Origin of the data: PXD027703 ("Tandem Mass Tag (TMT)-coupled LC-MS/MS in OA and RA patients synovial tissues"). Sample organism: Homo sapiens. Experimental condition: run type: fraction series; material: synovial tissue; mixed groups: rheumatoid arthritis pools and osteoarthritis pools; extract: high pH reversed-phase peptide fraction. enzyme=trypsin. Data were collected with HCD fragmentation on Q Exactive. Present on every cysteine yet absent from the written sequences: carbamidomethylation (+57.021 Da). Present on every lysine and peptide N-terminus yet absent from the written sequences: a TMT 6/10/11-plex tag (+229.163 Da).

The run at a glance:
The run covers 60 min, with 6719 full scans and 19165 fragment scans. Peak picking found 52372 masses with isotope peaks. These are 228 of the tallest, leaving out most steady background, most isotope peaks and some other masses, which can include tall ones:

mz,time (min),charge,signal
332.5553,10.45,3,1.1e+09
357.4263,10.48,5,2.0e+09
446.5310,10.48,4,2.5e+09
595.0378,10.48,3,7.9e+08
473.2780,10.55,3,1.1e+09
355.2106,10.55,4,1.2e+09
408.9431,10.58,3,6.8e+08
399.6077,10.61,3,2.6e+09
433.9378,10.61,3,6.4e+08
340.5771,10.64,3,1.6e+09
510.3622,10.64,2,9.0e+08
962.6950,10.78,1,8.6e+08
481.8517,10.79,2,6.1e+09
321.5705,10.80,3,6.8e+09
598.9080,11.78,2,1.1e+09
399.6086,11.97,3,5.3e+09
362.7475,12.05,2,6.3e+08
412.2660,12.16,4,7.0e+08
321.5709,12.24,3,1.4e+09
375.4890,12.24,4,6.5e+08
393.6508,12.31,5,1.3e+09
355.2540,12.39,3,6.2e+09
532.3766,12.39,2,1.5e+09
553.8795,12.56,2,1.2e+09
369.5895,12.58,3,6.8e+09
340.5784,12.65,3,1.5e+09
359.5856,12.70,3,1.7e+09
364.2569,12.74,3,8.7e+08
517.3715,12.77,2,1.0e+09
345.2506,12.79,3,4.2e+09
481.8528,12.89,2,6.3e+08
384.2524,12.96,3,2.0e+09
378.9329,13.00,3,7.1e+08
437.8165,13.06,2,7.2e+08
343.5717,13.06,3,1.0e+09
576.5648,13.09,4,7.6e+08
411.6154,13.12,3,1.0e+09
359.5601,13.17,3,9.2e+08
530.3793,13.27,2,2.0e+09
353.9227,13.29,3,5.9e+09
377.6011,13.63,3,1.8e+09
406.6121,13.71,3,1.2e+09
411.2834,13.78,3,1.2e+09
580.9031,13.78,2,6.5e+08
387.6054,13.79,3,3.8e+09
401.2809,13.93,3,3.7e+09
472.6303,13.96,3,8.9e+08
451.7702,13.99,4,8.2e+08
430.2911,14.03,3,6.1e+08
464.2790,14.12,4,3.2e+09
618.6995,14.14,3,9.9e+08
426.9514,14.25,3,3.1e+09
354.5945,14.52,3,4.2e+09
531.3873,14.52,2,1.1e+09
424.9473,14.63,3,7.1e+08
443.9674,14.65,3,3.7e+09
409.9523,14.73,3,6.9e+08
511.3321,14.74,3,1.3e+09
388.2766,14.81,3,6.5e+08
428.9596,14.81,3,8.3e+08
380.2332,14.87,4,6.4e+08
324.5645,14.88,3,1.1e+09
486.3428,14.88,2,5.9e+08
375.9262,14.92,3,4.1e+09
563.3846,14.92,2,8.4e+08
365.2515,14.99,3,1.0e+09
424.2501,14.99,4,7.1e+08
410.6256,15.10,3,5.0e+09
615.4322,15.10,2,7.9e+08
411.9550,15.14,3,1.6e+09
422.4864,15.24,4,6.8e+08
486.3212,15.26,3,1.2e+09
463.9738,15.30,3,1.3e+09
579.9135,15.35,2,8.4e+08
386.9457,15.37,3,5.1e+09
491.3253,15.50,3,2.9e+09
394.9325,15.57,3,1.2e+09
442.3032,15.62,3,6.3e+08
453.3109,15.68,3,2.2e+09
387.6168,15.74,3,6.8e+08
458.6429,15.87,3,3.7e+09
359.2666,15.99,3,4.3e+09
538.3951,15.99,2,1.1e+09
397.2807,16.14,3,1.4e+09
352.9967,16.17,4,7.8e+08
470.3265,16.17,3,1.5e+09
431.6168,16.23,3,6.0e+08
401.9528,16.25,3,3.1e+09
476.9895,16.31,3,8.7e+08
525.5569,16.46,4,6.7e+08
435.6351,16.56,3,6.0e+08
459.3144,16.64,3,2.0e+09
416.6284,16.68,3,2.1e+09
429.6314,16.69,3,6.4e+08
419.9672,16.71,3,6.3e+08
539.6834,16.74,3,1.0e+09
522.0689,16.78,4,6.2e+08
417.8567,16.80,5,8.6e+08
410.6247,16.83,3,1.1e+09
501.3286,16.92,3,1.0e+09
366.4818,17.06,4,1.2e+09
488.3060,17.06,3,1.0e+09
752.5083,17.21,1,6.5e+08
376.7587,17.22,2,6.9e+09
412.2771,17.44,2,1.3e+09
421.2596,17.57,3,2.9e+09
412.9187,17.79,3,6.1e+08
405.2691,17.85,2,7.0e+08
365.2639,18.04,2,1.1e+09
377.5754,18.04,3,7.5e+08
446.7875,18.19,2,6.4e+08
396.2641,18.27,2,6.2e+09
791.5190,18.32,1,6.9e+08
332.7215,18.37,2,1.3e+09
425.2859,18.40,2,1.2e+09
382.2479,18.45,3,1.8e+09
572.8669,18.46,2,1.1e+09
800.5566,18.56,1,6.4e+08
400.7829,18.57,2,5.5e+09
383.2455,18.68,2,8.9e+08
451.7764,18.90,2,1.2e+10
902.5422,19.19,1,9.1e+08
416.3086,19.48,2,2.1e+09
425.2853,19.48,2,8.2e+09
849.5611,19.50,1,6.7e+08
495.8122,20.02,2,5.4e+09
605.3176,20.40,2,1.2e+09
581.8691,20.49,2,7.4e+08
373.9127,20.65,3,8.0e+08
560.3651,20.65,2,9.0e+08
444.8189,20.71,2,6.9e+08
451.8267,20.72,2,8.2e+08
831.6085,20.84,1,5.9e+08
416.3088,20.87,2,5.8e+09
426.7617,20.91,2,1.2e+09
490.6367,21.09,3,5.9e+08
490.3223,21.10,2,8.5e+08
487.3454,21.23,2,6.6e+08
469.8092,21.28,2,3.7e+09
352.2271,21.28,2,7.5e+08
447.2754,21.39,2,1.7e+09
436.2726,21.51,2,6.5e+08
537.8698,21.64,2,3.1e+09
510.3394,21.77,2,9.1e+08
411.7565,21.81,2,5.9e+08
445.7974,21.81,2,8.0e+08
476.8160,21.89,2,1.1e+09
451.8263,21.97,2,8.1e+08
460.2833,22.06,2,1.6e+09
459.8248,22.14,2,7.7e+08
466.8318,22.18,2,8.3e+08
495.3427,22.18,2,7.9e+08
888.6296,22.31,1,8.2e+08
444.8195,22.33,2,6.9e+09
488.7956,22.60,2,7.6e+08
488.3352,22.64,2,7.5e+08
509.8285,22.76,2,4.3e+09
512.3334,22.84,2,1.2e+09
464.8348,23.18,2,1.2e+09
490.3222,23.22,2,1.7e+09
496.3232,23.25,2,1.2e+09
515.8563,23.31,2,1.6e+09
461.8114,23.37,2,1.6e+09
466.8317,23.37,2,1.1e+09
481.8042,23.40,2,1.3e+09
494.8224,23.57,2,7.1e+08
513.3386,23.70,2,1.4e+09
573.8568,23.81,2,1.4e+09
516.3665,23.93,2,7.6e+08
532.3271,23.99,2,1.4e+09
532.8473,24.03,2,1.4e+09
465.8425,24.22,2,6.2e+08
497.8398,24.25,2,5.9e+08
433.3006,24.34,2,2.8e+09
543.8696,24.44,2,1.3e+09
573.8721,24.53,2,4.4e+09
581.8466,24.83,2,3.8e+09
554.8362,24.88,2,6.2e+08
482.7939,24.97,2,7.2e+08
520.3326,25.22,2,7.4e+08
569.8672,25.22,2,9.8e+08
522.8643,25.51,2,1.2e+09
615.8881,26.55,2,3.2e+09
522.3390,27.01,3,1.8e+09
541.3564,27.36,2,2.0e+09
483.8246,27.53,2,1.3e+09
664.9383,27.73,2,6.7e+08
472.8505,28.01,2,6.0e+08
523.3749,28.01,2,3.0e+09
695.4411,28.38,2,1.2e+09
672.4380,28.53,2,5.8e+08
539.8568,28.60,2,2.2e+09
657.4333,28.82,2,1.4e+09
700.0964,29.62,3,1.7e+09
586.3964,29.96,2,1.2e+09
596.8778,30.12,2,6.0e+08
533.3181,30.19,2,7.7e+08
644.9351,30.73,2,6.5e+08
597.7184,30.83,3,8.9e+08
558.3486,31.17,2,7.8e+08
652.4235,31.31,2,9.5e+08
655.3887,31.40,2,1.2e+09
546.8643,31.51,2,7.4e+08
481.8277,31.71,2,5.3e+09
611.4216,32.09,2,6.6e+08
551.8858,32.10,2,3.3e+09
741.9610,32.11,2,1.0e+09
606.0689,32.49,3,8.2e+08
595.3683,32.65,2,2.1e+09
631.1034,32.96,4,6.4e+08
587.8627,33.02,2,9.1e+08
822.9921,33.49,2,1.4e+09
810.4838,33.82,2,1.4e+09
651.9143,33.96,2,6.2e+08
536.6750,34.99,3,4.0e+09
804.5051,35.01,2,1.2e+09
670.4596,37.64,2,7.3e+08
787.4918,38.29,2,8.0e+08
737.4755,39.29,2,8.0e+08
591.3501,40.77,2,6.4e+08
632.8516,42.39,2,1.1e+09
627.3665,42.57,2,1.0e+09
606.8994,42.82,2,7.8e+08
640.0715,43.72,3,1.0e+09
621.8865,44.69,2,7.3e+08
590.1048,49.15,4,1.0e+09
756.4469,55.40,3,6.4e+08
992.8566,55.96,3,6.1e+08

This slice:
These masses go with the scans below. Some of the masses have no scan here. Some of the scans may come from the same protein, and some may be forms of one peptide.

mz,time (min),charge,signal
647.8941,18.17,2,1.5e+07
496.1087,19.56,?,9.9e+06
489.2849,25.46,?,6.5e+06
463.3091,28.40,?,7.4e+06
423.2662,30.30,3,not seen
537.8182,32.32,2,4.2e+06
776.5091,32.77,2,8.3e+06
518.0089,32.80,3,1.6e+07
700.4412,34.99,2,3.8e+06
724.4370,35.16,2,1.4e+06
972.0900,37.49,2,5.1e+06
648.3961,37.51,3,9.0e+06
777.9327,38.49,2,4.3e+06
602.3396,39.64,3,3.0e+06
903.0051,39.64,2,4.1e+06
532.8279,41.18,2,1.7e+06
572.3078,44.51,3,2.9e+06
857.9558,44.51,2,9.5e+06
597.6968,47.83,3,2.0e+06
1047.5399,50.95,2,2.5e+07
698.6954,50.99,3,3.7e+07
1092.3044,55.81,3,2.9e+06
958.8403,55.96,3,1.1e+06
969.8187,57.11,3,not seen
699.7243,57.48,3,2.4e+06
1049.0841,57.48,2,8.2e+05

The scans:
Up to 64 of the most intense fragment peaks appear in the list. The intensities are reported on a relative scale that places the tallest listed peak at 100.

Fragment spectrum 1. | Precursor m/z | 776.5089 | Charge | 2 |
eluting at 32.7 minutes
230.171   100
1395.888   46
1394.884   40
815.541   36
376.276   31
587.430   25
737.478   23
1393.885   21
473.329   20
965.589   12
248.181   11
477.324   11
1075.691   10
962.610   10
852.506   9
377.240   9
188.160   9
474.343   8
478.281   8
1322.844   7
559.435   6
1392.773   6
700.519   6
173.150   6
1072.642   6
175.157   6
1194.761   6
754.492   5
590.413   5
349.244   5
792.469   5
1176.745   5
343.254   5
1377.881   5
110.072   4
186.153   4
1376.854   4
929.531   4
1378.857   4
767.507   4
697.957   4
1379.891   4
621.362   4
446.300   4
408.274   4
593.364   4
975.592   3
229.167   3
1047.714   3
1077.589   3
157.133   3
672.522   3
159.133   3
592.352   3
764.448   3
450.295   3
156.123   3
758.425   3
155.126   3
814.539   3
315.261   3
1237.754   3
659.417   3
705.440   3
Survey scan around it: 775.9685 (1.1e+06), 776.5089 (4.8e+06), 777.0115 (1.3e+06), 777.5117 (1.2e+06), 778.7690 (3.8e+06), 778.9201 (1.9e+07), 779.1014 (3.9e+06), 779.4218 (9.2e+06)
Annotated peaks:
m/z 376.276: y1
m/z 477.324: y2
m/z 590.413: y3
m/z 737.478: y4
m/z 852.506: y5
m/z 965.589: y6
m/z 587.430: b1
m/z 700.519: b2
m/z 815.541: b3
m/z 962.610: b4
m/z 1075.691: b5
m/z 1176.745: b6
m/z 559.435: a1
m/z 672.522: a2
m/z 767.507: precursor-H2O++
m/z 230.171: cleaved tag
First choice: KIDFLTK (confident, 99%)

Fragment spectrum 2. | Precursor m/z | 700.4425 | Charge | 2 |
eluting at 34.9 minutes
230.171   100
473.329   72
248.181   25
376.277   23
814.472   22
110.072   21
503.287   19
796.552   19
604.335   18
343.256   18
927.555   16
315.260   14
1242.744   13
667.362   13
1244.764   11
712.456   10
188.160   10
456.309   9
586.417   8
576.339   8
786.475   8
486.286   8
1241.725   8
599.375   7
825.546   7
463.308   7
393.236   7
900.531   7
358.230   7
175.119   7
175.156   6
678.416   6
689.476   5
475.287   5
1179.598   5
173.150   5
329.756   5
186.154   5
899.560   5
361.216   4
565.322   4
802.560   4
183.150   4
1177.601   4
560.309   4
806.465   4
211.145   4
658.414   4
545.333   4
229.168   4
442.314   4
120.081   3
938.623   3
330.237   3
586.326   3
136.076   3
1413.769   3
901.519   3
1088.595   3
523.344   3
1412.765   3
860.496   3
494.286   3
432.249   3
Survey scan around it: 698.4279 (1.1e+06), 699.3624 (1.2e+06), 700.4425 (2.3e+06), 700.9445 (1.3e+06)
Annotated peaks:
m/z 376.277: y1
m/z 473.329: y2
m/z 586.417: y3
m/z 796.552: y5
m/z 343.256: b1
m/z 503.287: b2
m/z 604.335: b3
m/z 814.472: b5
m/z 927.555: b6
m/z 586.326: b3-H2O
m/z 315.260: a1
m/z 475.287: a2
m/z 576.339: a3
m/z 786.475: a5
m/z 899.560: a6
m/z 230.171: cleaved tag
First choice: LCTPLLPK (confident, 99%)

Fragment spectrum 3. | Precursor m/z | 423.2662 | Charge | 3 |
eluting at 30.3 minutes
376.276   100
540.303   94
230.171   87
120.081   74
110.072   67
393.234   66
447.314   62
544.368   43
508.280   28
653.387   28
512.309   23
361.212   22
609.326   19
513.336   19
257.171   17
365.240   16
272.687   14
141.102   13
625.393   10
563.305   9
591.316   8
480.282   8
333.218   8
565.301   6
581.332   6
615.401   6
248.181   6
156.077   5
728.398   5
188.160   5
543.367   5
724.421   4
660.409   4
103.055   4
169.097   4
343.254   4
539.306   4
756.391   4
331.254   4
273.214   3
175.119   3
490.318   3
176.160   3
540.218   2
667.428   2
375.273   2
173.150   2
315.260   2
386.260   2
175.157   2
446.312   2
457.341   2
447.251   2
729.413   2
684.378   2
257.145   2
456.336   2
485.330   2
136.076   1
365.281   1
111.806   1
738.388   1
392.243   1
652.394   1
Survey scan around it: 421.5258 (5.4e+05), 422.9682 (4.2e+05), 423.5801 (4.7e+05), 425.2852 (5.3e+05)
Annotated peaks:
m/z 376.276: y1
m/z 447.314: y2
m/z 544.368: y3
m/z 272.687: y3++
m/z 615.401: y4
m/z 393.234: b1
m/z 540.303: b2
m/z 653.387: b3
m/z 724.421: b4
m/z 365.240: a1
m/z 512.309: a2
m/z 625.393: a3
m/z 141.102: int(AP-CO)
m/z 169.097: int(AP)
m/z 120.081: imm F
m/z 136.076: imm Y
m/z 230.171: cleaved tag
First choice: YFIAPAK (confident, 99%)

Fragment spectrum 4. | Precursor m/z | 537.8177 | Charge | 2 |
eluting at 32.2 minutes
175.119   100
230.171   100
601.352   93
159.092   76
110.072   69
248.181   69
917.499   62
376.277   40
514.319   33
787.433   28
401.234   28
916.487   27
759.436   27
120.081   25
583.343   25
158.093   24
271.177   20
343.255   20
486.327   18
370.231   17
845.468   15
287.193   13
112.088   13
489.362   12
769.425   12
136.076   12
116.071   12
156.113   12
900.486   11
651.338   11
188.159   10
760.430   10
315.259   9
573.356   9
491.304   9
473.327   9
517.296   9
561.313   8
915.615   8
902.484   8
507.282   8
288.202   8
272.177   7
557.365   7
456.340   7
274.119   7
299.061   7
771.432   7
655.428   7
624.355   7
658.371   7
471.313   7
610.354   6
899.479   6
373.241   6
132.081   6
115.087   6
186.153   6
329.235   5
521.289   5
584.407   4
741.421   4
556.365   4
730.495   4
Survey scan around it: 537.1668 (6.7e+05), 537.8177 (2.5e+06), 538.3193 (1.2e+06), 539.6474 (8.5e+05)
Annotated peaks:
m/z 175.119: y1
m/z 288.202: y2
m/z 561.313: y4
m/z 287.193: b1
m/z 401.234: b2
m/z 514.319: b3
m/z 601.352: b4
m/z 787.433: b5
m/z 158.093: y1-NH3
m/z 271.177: y2-NH3
m/z 583.343: b4-H2O
m/z 769.425: b5-H2O
m/z 373.241: a2
m/z 486.327: a3
m/z 573.356: a4
m/z 759.436: a5
m/z 112.088: imm R-NH3
m/z 159.092: imm W
m/z 230.171: cleaved tag
First choice: GNLSWLR (confident, 99%)

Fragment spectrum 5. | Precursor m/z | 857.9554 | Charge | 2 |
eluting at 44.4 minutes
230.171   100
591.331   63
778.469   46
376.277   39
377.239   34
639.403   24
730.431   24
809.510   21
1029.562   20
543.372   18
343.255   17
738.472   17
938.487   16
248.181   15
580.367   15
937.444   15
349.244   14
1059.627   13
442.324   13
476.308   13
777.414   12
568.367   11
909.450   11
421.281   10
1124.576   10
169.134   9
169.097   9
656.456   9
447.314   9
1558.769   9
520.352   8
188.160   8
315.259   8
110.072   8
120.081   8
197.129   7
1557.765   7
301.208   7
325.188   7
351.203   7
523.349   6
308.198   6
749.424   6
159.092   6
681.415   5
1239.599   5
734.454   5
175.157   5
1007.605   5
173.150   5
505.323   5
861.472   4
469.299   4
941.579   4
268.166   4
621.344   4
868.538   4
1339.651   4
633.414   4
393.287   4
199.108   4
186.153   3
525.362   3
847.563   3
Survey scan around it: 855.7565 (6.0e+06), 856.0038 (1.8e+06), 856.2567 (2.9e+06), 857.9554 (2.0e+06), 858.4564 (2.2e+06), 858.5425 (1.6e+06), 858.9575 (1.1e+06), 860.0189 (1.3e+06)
Annotated peaks:
m/z 376.277: y1
m/z 523.349: y2
m/z 580.367: y3
m/z 681.415: y4
m/z 778.469: y5
m/z 1124.576: y7
m/z 1239.599: y8
m/z 377.239: b1
m/z 476.308: b2
m/z 591.331: b3
m/z 777.414: b4
m/z 937.444: b5
m/z 349.244: a1
m/z 749.424: a4
m/z 909.450: a5
m/z 120.081: imm F
m/z 159.092: imm W
m/z 230.171: cleaved tag
First choice: FVDWCPTGFK (confident, 99%)

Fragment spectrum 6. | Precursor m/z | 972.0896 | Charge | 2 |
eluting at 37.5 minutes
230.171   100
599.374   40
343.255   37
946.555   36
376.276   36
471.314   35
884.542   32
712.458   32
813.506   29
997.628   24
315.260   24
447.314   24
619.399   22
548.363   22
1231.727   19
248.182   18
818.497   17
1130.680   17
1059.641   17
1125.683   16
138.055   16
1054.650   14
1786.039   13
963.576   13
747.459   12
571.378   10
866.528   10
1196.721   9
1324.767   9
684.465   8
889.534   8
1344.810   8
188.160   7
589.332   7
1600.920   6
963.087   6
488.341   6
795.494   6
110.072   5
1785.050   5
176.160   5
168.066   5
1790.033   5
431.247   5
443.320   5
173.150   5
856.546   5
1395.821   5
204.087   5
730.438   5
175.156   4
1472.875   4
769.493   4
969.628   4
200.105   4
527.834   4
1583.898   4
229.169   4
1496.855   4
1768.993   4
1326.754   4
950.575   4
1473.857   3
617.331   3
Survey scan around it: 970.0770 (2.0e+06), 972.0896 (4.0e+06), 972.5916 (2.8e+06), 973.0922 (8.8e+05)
Annotated peaks:
m/z 376.276: y1
m/z 447.314: y2
m/z 548.363: y3
m/z 619.399: y4
m/z 747.459: y5
m/z 818.497: y6
m/z 889.534: y7
m/z 946.555: y8
m/z 1059.641: y9
m/z 1130.680: y10
m/z 1231.727: y11
m/z 1344.810: y12
m/z 1472.875: y13
m/z 1600.920: y14
m/z 343.255: b1
m/z 471.314: b2
m/z 599.374: b3
m/z 712.458: b4
m/z 813.506: b5
m/z 884.542: b6
m/z 997.628: b7
m/z 1054.650: b8
m/z 1125.683: b9
m/z 1196.721: b10
m/z 1395.821: b12
m/z 730.438: y5-NH3
m/z 1583.898: y14-NH3
m/z 795.494: b5-H2O
m/z 866.528: b6-H2O
m/z 315.260: a1
m/z 443.320: a2
m/z 571.378: a3
m/z 684.465: a4
m/z 856.546: a6
m/z 969.628: a7
m/z 963.087: precursor-H2O++
m/z 963.576: precursor-NH3++
m/z 200.105: int(AQ)
m/z 230.171: cleaved tag
First choice: IQQLTALGAAQATAK (confident, 99%)

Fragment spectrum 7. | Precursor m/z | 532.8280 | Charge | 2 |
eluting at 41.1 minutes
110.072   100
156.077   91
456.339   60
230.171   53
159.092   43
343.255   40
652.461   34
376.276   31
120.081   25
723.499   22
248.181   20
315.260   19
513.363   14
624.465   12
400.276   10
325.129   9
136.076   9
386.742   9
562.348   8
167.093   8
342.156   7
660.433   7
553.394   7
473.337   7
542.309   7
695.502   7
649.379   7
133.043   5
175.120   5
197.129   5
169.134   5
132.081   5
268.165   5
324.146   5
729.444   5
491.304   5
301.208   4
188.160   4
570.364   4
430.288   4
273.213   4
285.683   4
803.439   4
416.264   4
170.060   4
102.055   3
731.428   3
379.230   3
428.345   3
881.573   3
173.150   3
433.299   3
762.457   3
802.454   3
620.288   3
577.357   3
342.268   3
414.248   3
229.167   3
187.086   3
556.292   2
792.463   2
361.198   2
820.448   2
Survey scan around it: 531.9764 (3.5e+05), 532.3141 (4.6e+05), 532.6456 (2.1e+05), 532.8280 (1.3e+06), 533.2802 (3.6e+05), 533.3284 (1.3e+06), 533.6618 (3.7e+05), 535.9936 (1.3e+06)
Annotated peaks:
m/z 156.077: y1
m/z 342.156: y2
m/z 343.255: b1
m/z 456.339: b2
m/z 553.394: b3
m/z 652.461: b4
m/z 723.499: b5
m/z 324.146: y2-H2O
m/z 315.260: a1
m/z 428.345: a2
m/z 624.465: a4
m/z 695.502: a5
m/z 169.134: int(PV-CO)
m/z 197.129: int(PV)
m/z 268.165: int(PVA)
m/z 110.072: imm H
m/z 159.092: imm W
m/z 230.171: cleaved tag
First choice: ILPVAWH (confident, 98%)

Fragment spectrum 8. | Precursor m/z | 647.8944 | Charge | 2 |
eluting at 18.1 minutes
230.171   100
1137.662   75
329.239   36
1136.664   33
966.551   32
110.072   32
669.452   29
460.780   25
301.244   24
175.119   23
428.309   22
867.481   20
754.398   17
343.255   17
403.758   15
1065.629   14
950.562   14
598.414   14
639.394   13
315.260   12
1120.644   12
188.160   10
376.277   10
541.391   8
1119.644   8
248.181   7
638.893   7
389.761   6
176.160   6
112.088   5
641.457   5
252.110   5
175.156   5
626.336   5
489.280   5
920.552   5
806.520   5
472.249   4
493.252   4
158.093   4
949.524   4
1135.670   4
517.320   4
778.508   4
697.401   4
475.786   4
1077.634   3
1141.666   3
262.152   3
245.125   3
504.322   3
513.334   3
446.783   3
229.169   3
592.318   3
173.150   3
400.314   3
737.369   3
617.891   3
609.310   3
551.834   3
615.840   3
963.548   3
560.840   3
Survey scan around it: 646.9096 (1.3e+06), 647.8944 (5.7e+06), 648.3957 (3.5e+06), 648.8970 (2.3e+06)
Annotated peaks:
m/z 175.119: y1
m/z 262.152: y2
m/z 489.280: y4
m/z 626.336: y5
m/z 754.398: y7
m/z 867.481: y8
m/z 966.551: y9
m/z 329.239: b1
m/z 428.309: b2
m/z 541.391: b3
m/z 598.414: b4
m/z 669.452: b5
m/z 403.758: b6++
m/z 920.552: b7
m/z 460.780: b7++
m/z 517.320: b8++
m/z 560.840: b9++
m/z 158.093: y1-NH3
m/z 245.125: y2-NH3
m/z 472.249: y4-NH3
m/z 609.310: y5-NH3
m/z 737.369: y7-NH3
m/z 949.524: y9-NH3
m/z 551.834: b9-H2O++
m/z 301.244: a1
m/z 400.314: a2
m/z 641.457: a5
m/z 638.893: precursor-H2O++
m/z 252.110: int(HN)
m/z 110.072: imm H
m/z 112.088: imm R-NH3
m/z 230.171: cleaved tag
First choice: VVLGAHNLSR (confident, 99%)

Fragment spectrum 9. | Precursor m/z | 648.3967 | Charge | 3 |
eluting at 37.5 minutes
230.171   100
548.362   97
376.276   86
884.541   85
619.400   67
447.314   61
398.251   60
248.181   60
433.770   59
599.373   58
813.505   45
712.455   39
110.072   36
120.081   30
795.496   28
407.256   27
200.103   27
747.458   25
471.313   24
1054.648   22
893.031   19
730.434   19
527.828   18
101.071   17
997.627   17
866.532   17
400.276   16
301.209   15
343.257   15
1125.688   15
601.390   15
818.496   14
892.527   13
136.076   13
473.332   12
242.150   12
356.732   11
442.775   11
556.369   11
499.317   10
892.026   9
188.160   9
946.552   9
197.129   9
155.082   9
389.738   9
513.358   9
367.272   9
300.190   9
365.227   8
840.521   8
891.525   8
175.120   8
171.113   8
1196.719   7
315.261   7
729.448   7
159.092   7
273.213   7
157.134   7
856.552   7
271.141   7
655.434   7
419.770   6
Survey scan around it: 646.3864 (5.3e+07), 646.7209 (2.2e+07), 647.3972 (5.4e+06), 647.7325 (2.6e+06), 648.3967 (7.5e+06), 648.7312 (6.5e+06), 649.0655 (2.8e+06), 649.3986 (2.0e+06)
The same neutral mass as scan 6, in a different charge state and at about the same time. Shared peaks include that scan's b10, y1, y2, y3, y4, y5, y6 and y8.
Annotated peaks:
m/z 376.276: y1
m/z 447.314: y2
m/z 548.362: y3
m/z 619.400: y4
m/z 747.458: y5
m/z 818.496: y6
m/z 946.552: y8
m/z 343.257: b1
m/z 471.313: b2
m/z 599.373: b3
m/z 712.455: b4
m/z 813.505: b5
m/z 884.541: b6
m/z 997.627: b7
m/z 1054.648: b8
m/z 1125.688: b9
m/z 1196.719: b10
m/z 601.390: y4-H2O
m/z 729.448: y5-H2O
m/z 730.434: y5-NH3
m/z 365.227: y5-H2O++
m/z 795.496: b5-H2O
m/z 866.532: b6-H2O
m/z 315.261: a1
m/z 856.552: a6
m/z 171.113: int(LG)
m/z 200.103: int(AQ)
m/z 242.150: int(QL)
m/z 271.141: int(AAQ)
m/z 101.071: imm Q
m/z 230.171: cleaved tag
First choice: IQQLTALGAAQATAK (confident, 99%)

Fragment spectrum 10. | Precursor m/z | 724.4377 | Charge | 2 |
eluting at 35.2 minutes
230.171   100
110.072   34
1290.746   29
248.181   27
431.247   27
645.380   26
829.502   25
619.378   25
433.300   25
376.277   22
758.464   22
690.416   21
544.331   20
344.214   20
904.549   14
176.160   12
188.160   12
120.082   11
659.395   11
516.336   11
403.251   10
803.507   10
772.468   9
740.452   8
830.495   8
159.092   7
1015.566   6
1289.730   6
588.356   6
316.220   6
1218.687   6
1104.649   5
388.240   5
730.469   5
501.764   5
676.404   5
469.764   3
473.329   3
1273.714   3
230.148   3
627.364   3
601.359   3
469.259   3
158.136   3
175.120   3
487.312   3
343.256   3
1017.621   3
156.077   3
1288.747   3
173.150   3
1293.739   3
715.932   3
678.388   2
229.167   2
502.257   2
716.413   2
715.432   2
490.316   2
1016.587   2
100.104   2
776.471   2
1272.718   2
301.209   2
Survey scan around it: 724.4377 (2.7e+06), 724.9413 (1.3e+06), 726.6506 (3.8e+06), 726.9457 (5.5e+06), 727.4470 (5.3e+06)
Annotated peaks:
m/z 376.277: y1
m/z 433.300: y2
m/z 619.378: y3
m/z 690.416: y4
m/z 803.507: y5
m/z 904.549: y6
m/z 344.214: b1
m/z 431.247: b2
m/z 544.331: b3
m/z 645.380: b4
m/z 758.464: b5
m/z 829.502: b6
m/z 627.364: b4-H2O
m/z 740.452: b5-H2O
m/z 316.220: a1
m/z 403.251: a2
m/z 516.336: a3
m/z 730.469: a5
m/z 715.432: precursor-H2O++
m/z 715.932: precursor-NH3++
m/z 159.092: imm W
m/z 230.171: cleaved tag
First choice: NSITLAWGK (probable, 90%)

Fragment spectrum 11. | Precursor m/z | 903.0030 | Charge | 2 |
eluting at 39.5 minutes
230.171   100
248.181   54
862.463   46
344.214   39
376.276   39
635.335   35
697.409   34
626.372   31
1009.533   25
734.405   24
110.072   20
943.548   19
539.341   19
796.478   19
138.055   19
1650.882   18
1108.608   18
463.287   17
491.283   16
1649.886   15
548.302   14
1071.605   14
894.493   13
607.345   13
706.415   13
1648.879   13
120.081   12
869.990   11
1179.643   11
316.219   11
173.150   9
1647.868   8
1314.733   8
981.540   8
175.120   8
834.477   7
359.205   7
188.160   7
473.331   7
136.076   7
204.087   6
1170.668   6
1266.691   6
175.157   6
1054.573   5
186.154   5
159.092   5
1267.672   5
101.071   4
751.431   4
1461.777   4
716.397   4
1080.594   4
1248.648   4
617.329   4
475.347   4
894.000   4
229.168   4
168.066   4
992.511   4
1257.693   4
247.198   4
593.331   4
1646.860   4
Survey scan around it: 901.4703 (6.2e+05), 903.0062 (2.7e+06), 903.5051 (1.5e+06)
Annotated peaks:
m/z 376.276: y1
m/z 539.341: y2
m/z 626.372: y3
m/z 697.409: y4
m/z 796.478: y5
m/z 943.548: y6
m/z 1071.605: y7
m/z 1170.668: y8
m/z 1314.733: y10
m/z 344.214: b1
m/z 491.283: b2
m/z 548.302: b3
m/z 635.335: b4
m/z 734.405: b5
m/z 862.463: b6
m/z 1009.533: b7
m/z 1108.608: b8
m/z 1179.643: b9
m/z 1054.573: y7-NH3
m/z 617.329: b4-H2O
m/z 716.397: b5-H2O
m/z 992.511: b7-NH3
m/z 316.219: a1
m/z 463.287: a2
m/z 607.345: a4
m/z 706.415: a5
m/z 981.540: a7
m/z 894.000: precursor-H2O++
m/z 894.493: precursor-NH3++
m/z 101.071: imm Q
m/z 120.081: imm F
m/z 136.076: imm Y
m/z 230.171: cleaved tag
First choice: NFGSVQFVASYK (confident, 99%)

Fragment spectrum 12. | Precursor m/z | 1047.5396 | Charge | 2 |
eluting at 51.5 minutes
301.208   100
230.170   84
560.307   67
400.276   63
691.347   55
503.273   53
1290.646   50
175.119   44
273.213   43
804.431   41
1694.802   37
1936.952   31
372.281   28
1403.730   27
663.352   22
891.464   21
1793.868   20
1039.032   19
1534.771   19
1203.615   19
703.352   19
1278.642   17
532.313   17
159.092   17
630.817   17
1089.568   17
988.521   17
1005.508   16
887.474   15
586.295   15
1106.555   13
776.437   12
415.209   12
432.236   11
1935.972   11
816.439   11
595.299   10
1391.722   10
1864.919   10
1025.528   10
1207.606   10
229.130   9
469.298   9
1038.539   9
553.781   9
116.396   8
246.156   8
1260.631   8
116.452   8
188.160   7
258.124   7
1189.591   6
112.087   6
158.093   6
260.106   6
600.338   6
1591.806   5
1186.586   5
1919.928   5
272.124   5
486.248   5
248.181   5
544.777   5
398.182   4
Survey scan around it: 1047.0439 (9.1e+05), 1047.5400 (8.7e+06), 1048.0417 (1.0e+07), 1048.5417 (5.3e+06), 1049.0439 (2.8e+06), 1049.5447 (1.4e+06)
Annotated peaks:
m/z 175.119: y1
m/z 246.156: y2
m/z 432.236: y3
m/z 503.273: y4
m/z 703.352: y6
m/z 816.439: y7
m/z 887.474: y8
m/z 988.521: y9
m/z 1089.568: y10
m/z 1203.615: y11
m/z 1290.646: y12
m/z 1403.730: y13
m/z 1534.771: y14
m/z 1694.802: y15
m/z 1793.868: y16
m/z 301.208: b1
m/z 400.276: b2
m/z 560.307: b3
m/z 691.347: b4
m/z 804.431: b5
m/z 891.464: b6
m/z 1005.508: b7
m/z 1106.555: b8
m/z 1207.606: b9
m/z 1278.642: b10
m/z 1391.722: b11
m/z 1591.806: b13
m/z 158.093: y1-NH3
m/z 229.130: y2-NH3
m/z 415.209: y3-NH3
m/z 486.248: y4-NH3
m/z 1186.586: y11-NH3
m/z 1189.591: b9-H2O
m/z 1260.631: b10-H2O
m/z 273.213: a1
m/z 372.281: a2
m/z 532.313: a3
m/z 663.352: a4
m/z 776.437: a5
m/z 1038.539: precursor-H2O++
m/z 1039.032: precursor-NH3++
m/z 258.124: int(AW)
m/z 260.106: int(VC)
m/z 272.124: int(AEA)
m/z 112.087: imm R-NH3
m/z 159.092: imm W
m/z 230.170: cleaved tag
First choice: AVCMLSNTTAIAEAWAR (confident, 99%)

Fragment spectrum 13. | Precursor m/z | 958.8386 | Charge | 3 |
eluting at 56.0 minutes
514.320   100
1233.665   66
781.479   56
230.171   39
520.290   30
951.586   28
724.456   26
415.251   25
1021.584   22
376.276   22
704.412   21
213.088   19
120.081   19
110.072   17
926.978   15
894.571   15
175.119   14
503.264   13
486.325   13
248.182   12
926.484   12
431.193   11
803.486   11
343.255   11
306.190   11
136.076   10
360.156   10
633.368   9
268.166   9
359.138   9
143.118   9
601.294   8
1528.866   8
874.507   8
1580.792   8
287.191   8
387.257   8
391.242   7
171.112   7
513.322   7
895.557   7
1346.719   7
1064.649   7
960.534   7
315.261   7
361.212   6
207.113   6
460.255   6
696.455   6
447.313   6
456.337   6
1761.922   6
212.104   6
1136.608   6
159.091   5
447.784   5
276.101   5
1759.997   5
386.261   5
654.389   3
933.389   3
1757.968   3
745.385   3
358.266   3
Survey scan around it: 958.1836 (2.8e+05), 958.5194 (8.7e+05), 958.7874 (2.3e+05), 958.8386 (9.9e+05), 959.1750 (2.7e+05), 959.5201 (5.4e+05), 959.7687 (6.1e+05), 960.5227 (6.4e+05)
Annotated peaks: no ion series assigned
First choice: not identified

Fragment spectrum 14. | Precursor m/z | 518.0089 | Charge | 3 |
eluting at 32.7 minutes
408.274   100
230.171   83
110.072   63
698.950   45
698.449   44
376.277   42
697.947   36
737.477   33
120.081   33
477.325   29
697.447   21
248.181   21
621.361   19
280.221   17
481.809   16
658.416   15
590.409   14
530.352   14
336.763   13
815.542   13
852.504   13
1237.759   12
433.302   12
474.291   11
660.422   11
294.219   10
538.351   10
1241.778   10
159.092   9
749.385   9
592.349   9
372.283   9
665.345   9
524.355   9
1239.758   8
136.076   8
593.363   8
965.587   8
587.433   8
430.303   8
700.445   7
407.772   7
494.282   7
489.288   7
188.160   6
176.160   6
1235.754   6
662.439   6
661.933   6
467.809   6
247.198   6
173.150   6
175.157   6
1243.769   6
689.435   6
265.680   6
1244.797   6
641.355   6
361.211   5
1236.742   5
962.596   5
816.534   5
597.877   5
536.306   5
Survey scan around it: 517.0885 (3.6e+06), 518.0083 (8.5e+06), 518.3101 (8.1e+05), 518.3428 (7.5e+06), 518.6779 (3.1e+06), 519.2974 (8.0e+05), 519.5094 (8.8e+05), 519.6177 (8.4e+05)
Same neutral mass as scan 1, at another charge and at about the same time. Shared peaks include scan 1's b1, b3, y1, y2, y3, y4, y5 and y6.
Annotated peaks:
m/z 376.277: y1
m/z 477.325: y2
m/z 590.409: y3
m/z 737.477: y4
m/z 852.504: y5
m/z 965.587: y6
m/z 587.433: b1
m/z 294.219: b1++
m/z 815.542: b3
m/z 408.274: b3++
m/z 481.809: b4++
m/z 538.351: b5++
m/z 474.291: y6-H2O++
m/z 120.081: imm F
m/z 230.171: cleaved tag
First choice: KIDFLTK (confident, 99%)

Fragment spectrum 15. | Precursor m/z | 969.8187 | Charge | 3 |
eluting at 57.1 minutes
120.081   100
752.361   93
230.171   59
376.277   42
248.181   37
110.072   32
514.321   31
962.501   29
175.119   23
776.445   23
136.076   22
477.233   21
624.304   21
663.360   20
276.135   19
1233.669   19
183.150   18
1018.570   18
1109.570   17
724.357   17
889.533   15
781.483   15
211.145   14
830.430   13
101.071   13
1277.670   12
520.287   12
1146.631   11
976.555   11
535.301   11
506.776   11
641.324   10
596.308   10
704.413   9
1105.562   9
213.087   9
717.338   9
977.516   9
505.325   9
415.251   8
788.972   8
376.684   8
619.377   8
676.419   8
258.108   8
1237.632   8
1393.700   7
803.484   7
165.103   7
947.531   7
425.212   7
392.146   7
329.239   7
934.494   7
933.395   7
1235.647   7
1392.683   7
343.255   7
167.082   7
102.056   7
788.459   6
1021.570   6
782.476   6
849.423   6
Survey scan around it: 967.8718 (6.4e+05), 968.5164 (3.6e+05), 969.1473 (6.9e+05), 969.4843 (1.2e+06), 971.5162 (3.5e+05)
Annotated peaks:
m/z 175.119: y1
m/z 535.301: y4
m/z 663.360: y5
m/z 776.445: y6
m/z 889.533: y7
m/z 1018.570: y8
m/z 1146.631: y9
m/z 1277.670: y10
m/z 477.233: b2
m/z 624.304: b3
m/z 752.361: b4
m/z 849.423: b5
m/z 962.501: b6
m/z 1109.570: b7
m/z 1237.632: b8
m/z 596.308: a3
m/z 183.150: int(PL-CO)
m/z 211.145: int(PL)
m/z 258.108: int(QE)
m/z 276.135: int(FQ)
m/z 392.146: int(FED)
m/z 101.071: imm Q
m/z 102.056: imm E
m/z 120.081: imm F
m/z 230.171: cleaved tag
First choice: SCFQPLFQFEDMQEIIQNFVR at M+2 (confident, 99%)

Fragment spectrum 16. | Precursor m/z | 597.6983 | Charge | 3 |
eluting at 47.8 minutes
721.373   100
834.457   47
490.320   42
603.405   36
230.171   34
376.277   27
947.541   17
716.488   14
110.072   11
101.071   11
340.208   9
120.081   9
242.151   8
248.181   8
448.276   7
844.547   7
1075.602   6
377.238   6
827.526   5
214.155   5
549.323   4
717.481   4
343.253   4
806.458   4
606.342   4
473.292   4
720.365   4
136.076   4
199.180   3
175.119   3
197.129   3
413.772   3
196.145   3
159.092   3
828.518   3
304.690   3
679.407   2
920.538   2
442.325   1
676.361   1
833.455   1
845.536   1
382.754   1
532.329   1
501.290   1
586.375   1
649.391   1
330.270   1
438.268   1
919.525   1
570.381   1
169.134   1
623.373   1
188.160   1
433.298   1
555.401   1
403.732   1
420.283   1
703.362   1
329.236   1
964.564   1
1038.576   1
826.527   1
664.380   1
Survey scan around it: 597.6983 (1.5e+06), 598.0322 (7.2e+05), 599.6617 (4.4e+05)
Annotated peaks:
m/z 376.277: y1
m/z 490.320: y2
m/z 603.405: y3
m/z 716.488: y4
m/z 844.547: y5
m/z 377.238: b1
m/z 448.276: b2
m/z 549.323: b3
m/z 606.342: b4
m/z 721.373: b5
m/z 834.457: b6
m/z 947.541: b7
m/z 1075.602: b8
m/z 473.292: y2-NH3
m/z 586.375: y3-NH3
m/z 827.526: y5-NH3
m/z 703.362: b5-H2O
m/z 420.283: a2
m/z 806.458: a6
m/z 214.155: int(IQ-CO)
m/z 242.151: int(IQ)
m/z 101.071: imm Q
m/z 120.081: imm F
m/z 230.171: cleaved tag
First choice: FATGDIIQIINK (confident, 99%)

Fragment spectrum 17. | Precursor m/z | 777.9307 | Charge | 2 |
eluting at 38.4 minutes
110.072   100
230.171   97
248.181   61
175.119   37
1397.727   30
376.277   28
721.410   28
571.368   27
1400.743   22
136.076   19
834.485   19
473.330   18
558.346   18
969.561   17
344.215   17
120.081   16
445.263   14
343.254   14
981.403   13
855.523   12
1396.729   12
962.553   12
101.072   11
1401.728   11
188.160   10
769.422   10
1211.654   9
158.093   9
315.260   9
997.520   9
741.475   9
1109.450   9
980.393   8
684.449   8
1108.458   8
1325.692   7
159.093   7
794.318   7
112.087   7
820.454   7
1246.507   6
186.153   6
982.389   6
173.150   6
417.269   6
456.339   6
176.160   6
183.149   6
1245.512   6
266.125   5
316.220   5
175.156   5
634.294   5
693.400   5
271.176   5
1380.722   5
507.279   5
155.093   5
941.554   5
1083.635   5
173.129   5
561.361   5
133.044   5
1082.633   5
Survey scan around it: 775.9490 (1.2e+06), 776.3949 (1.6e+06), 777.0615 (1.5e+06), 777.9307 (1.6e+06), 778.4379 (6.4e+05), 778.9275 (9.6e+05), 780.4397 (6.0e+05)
Annotated peaks:
m/z 175.119: y1
m/z 997.520: y8
m/z 1211.654: y10
m/z 344.215: b1
m/z 445.263: b2
m/z 558.346: b3
m/z 721.410: b4
m/z 834.485: b5
m/z 962.553: b6
m/z 158.093: y1-NH3
m/z 271.176: y2-NH3
m/z 316.220: a1
m/z 417.269: a2
m/z 769.422: precursor-NH3++
m/z 101.072: imm Q
m/z 112.087: imm R-NH3
m/z 136.076: imm Y
m/z 230.171: cleaved tag
First choice: NTLYLQMSSLR (confident, 99%)

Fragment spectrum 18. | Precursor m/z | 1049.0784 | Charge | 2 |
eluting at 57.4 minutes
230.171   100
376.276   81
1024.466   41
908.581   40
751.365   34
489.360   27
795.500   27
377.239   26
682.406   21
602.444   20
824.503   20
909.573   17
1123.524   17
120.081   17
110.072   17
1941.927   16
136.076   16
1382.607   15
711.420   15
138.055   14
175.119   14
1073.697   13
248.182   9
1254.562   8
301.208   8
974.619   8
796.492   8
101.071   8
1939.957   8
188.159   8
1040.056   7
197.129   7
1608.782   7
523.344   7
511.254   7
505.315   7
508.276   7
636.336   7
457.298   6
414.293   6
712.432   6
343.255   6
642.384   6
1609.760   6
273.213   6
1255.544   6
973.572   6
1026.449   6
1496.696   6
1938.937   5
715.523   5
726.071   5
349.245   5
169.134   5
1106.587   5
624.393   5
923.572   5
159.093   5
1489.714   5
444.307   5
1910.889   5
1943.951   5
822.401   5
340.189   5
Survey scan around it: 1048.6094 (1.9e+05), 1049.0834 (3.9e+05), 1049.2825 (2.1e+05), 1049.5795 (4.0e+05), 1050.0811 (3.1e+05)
Annotated peaks:
m/z 376.276: y1
m/z 489.360: y2
m/z 602.444: y3
m/z 715.523: y4
m/z 974.619: y6
m/z 1073.697: y7
m/z 377.239: b1
m/z 508.276: b2
m/z 636.336: b3
m/z 751.365: b4
m/z 822.401: b5
m/z 1024.466: b7
m/z 1123.524: b8
m/z 1254.562: b9
m/z 1382.607: b10
m/z 1608.782: b12
m/z 349.245: a1
m/z 1040.056: precursor-H2O++
m/z 101.071: imm Q
m/z 120.081: imm F
m/z 230.171: cleaved tag
First choice: FMQDASDVMQLLLK (confident, 99%)
Further peaks fit a co-eluting peptide: LNPGALLPVLTDPALNDLYVISTFK (3+, m/z 1048.28): b2 457.298, y2 523.344, y3 624.393, b5 682.406, y4 711.420, y5 824.503, b7 908.581, y6 923.572

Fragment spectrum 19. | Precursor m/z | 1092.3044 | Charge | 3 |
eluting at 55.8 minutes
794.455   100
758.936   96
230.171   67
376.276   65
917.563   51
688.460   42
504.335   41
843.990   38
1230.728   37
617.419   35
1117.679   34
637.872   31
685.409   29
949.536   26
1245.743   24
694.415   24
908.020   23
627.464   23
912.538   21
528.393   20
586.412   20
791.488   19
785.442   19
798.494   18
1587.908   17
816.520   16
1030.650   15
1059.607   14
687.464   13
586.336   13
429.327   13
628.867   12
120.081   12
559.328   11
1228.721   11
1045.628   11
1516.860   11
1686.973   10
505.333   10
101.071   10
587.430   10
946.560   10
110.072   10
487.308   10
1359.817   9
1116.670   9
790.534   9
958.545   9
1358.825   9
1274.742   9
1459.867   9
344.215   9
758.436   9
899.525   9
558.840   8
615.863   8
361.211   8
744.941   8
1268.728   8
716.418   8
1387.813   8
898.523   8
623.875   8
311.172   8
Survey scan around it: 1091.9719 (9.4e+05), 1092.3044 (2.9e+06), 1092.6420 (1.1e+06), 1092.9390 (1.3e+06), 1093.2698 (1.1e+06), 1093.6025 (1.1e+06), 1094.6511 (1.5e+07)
Annotated peaks:
m/z 376.276: y1
m/z 504.335: y2
m/z 617.419: y3
m/z 688.460: y4
m/z 816.520: y5
m/z 917.563: y6
m/z 1030.650: y7
m/z 1117.679: y8
m/z 1245.743: y9
m/z 1358.825: y10
m/z 1459.867: y11
m/z 946.560: b4
m/z 1045.628: b5
m/z 1116.670: b6
m/z 558.840: b6++
m/z 1274.742: b8
m/z 637.872: b8++
m/z 1387.813: b9
m/z 694.415: b9++
m/z 1516.860: b10
m/z 758.936: b10++
m/z 1587.908: b11
m/z 794.455: b11++
m/z 1686.973: b12
m/z 843.990: b12++
m/z 908.020: b13++
m/z 958.545: b14++
m/z 487.308: y2-NH3
m/z 1228.721: y9-NH3
m/z 628.867: b8-H2O++
m/z 685.409: b9-H2O++
m/z 785.442: b11-H2O++
m/z 949.536: b14-H2O++
m/z 101.071: imm Q
m/z 230.171: cleaved tag
m/z 1359.817: y10 isotope
First choice: TKEEVAGTLEAVQTIQSITQALQK at M+1 (possible, 50%); alternatively TKEEVAGTLEAVQ(deam)TIQSITQALQK (unlikely, 25%); alternatively TKEEVAGTLEAVQTIQ(deam)SITQALQK (unlikely, 25%)

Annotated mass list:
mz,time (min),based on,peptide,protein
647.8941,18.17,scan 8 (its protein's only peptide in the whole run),VVLGAHNLSR,ELANE (rests on one peptide)
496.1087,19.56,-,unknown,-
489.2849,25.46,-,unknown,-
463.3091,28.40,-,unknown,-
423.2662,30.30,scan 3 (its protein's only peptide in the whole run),YFIAPAK,LAMC1 (rests on one peptide)
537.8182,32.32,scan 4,GNLSWLR,OSTF1
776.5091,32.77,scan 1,KIDFLTK,PFDN5
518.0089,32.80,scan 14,KIDFLTK,PFDN5
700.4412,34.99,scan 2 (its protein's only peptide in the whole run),LCTPLLPK,CFP (rests on one peptide)
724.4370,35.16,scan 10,NSITLAWGK,-
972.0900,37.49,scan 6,IQQLTALGAAQATAK,PFDN5
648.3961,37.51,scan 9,IQQLTALGAAQATAK,PFDN5
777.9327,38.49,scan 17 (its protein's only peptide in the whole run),NTLYLQMSSLR,IGHV3-64D (rests on one peptide)
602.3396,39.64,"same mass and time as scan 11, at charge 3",NFGSVQFVASYK,MFGE8
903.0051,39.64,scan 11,NFGSVQFVASYK,MFGE8
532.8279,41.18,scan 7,ILPVAWH,MFGE8
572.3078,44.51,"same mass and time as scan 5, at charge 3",FVDWCPTGFK,TUBA1A (or a close relative)
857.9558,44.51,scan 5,FVDWCPTGFK,TUBA1A (or a close relative)
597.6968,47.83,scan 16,FATGDIIQIINK,MPP1
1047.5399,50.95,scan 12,AVCMLSNTTAIAEAWAR,TUBA1A (or a close relative)
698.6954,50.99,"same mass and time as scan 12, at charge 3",AVCMLSNTTAIAEAWAR,TUBA1A (or a close relative)
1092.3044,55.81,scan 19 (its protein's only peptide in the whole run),TKEEVAGTLEAVQTIQSITQALQK at M+1 (uncertain),FCHO2 (rests on one peptide)
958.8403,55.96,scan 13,unknown,-
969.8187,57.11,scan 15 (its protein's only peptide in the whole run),SCFQPLFQFEDMQEIIQNFVR at M+2,NDRG2 (rests on one peptide)
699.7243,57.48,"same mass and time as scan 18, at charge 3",FMQDASDVMQLLLK,IPO5
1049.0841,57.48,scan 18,FMQDASDVMQLLLK,IPO5

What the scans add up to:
- Scans 1, 6, 9 and 14: 2 peptides of Prefoldin subunit 5 (PFDN5, Q99471). These scans cover residues 106-112 and 139-153 of its 154 residues.
- Scans 5 and 12: 2 peptides of Tubulin alpha-1A chain (TUBA1A, Q71U36). These scans cover residues 343-352 and 374-390 of its 451 residues. Each could also come from a close relative.
- Scans 7 and 11: 2 peptides of Lactadherin (MFGE8, Q08431). These scans cover residues 309-320 and 369-375 of its 387 residues.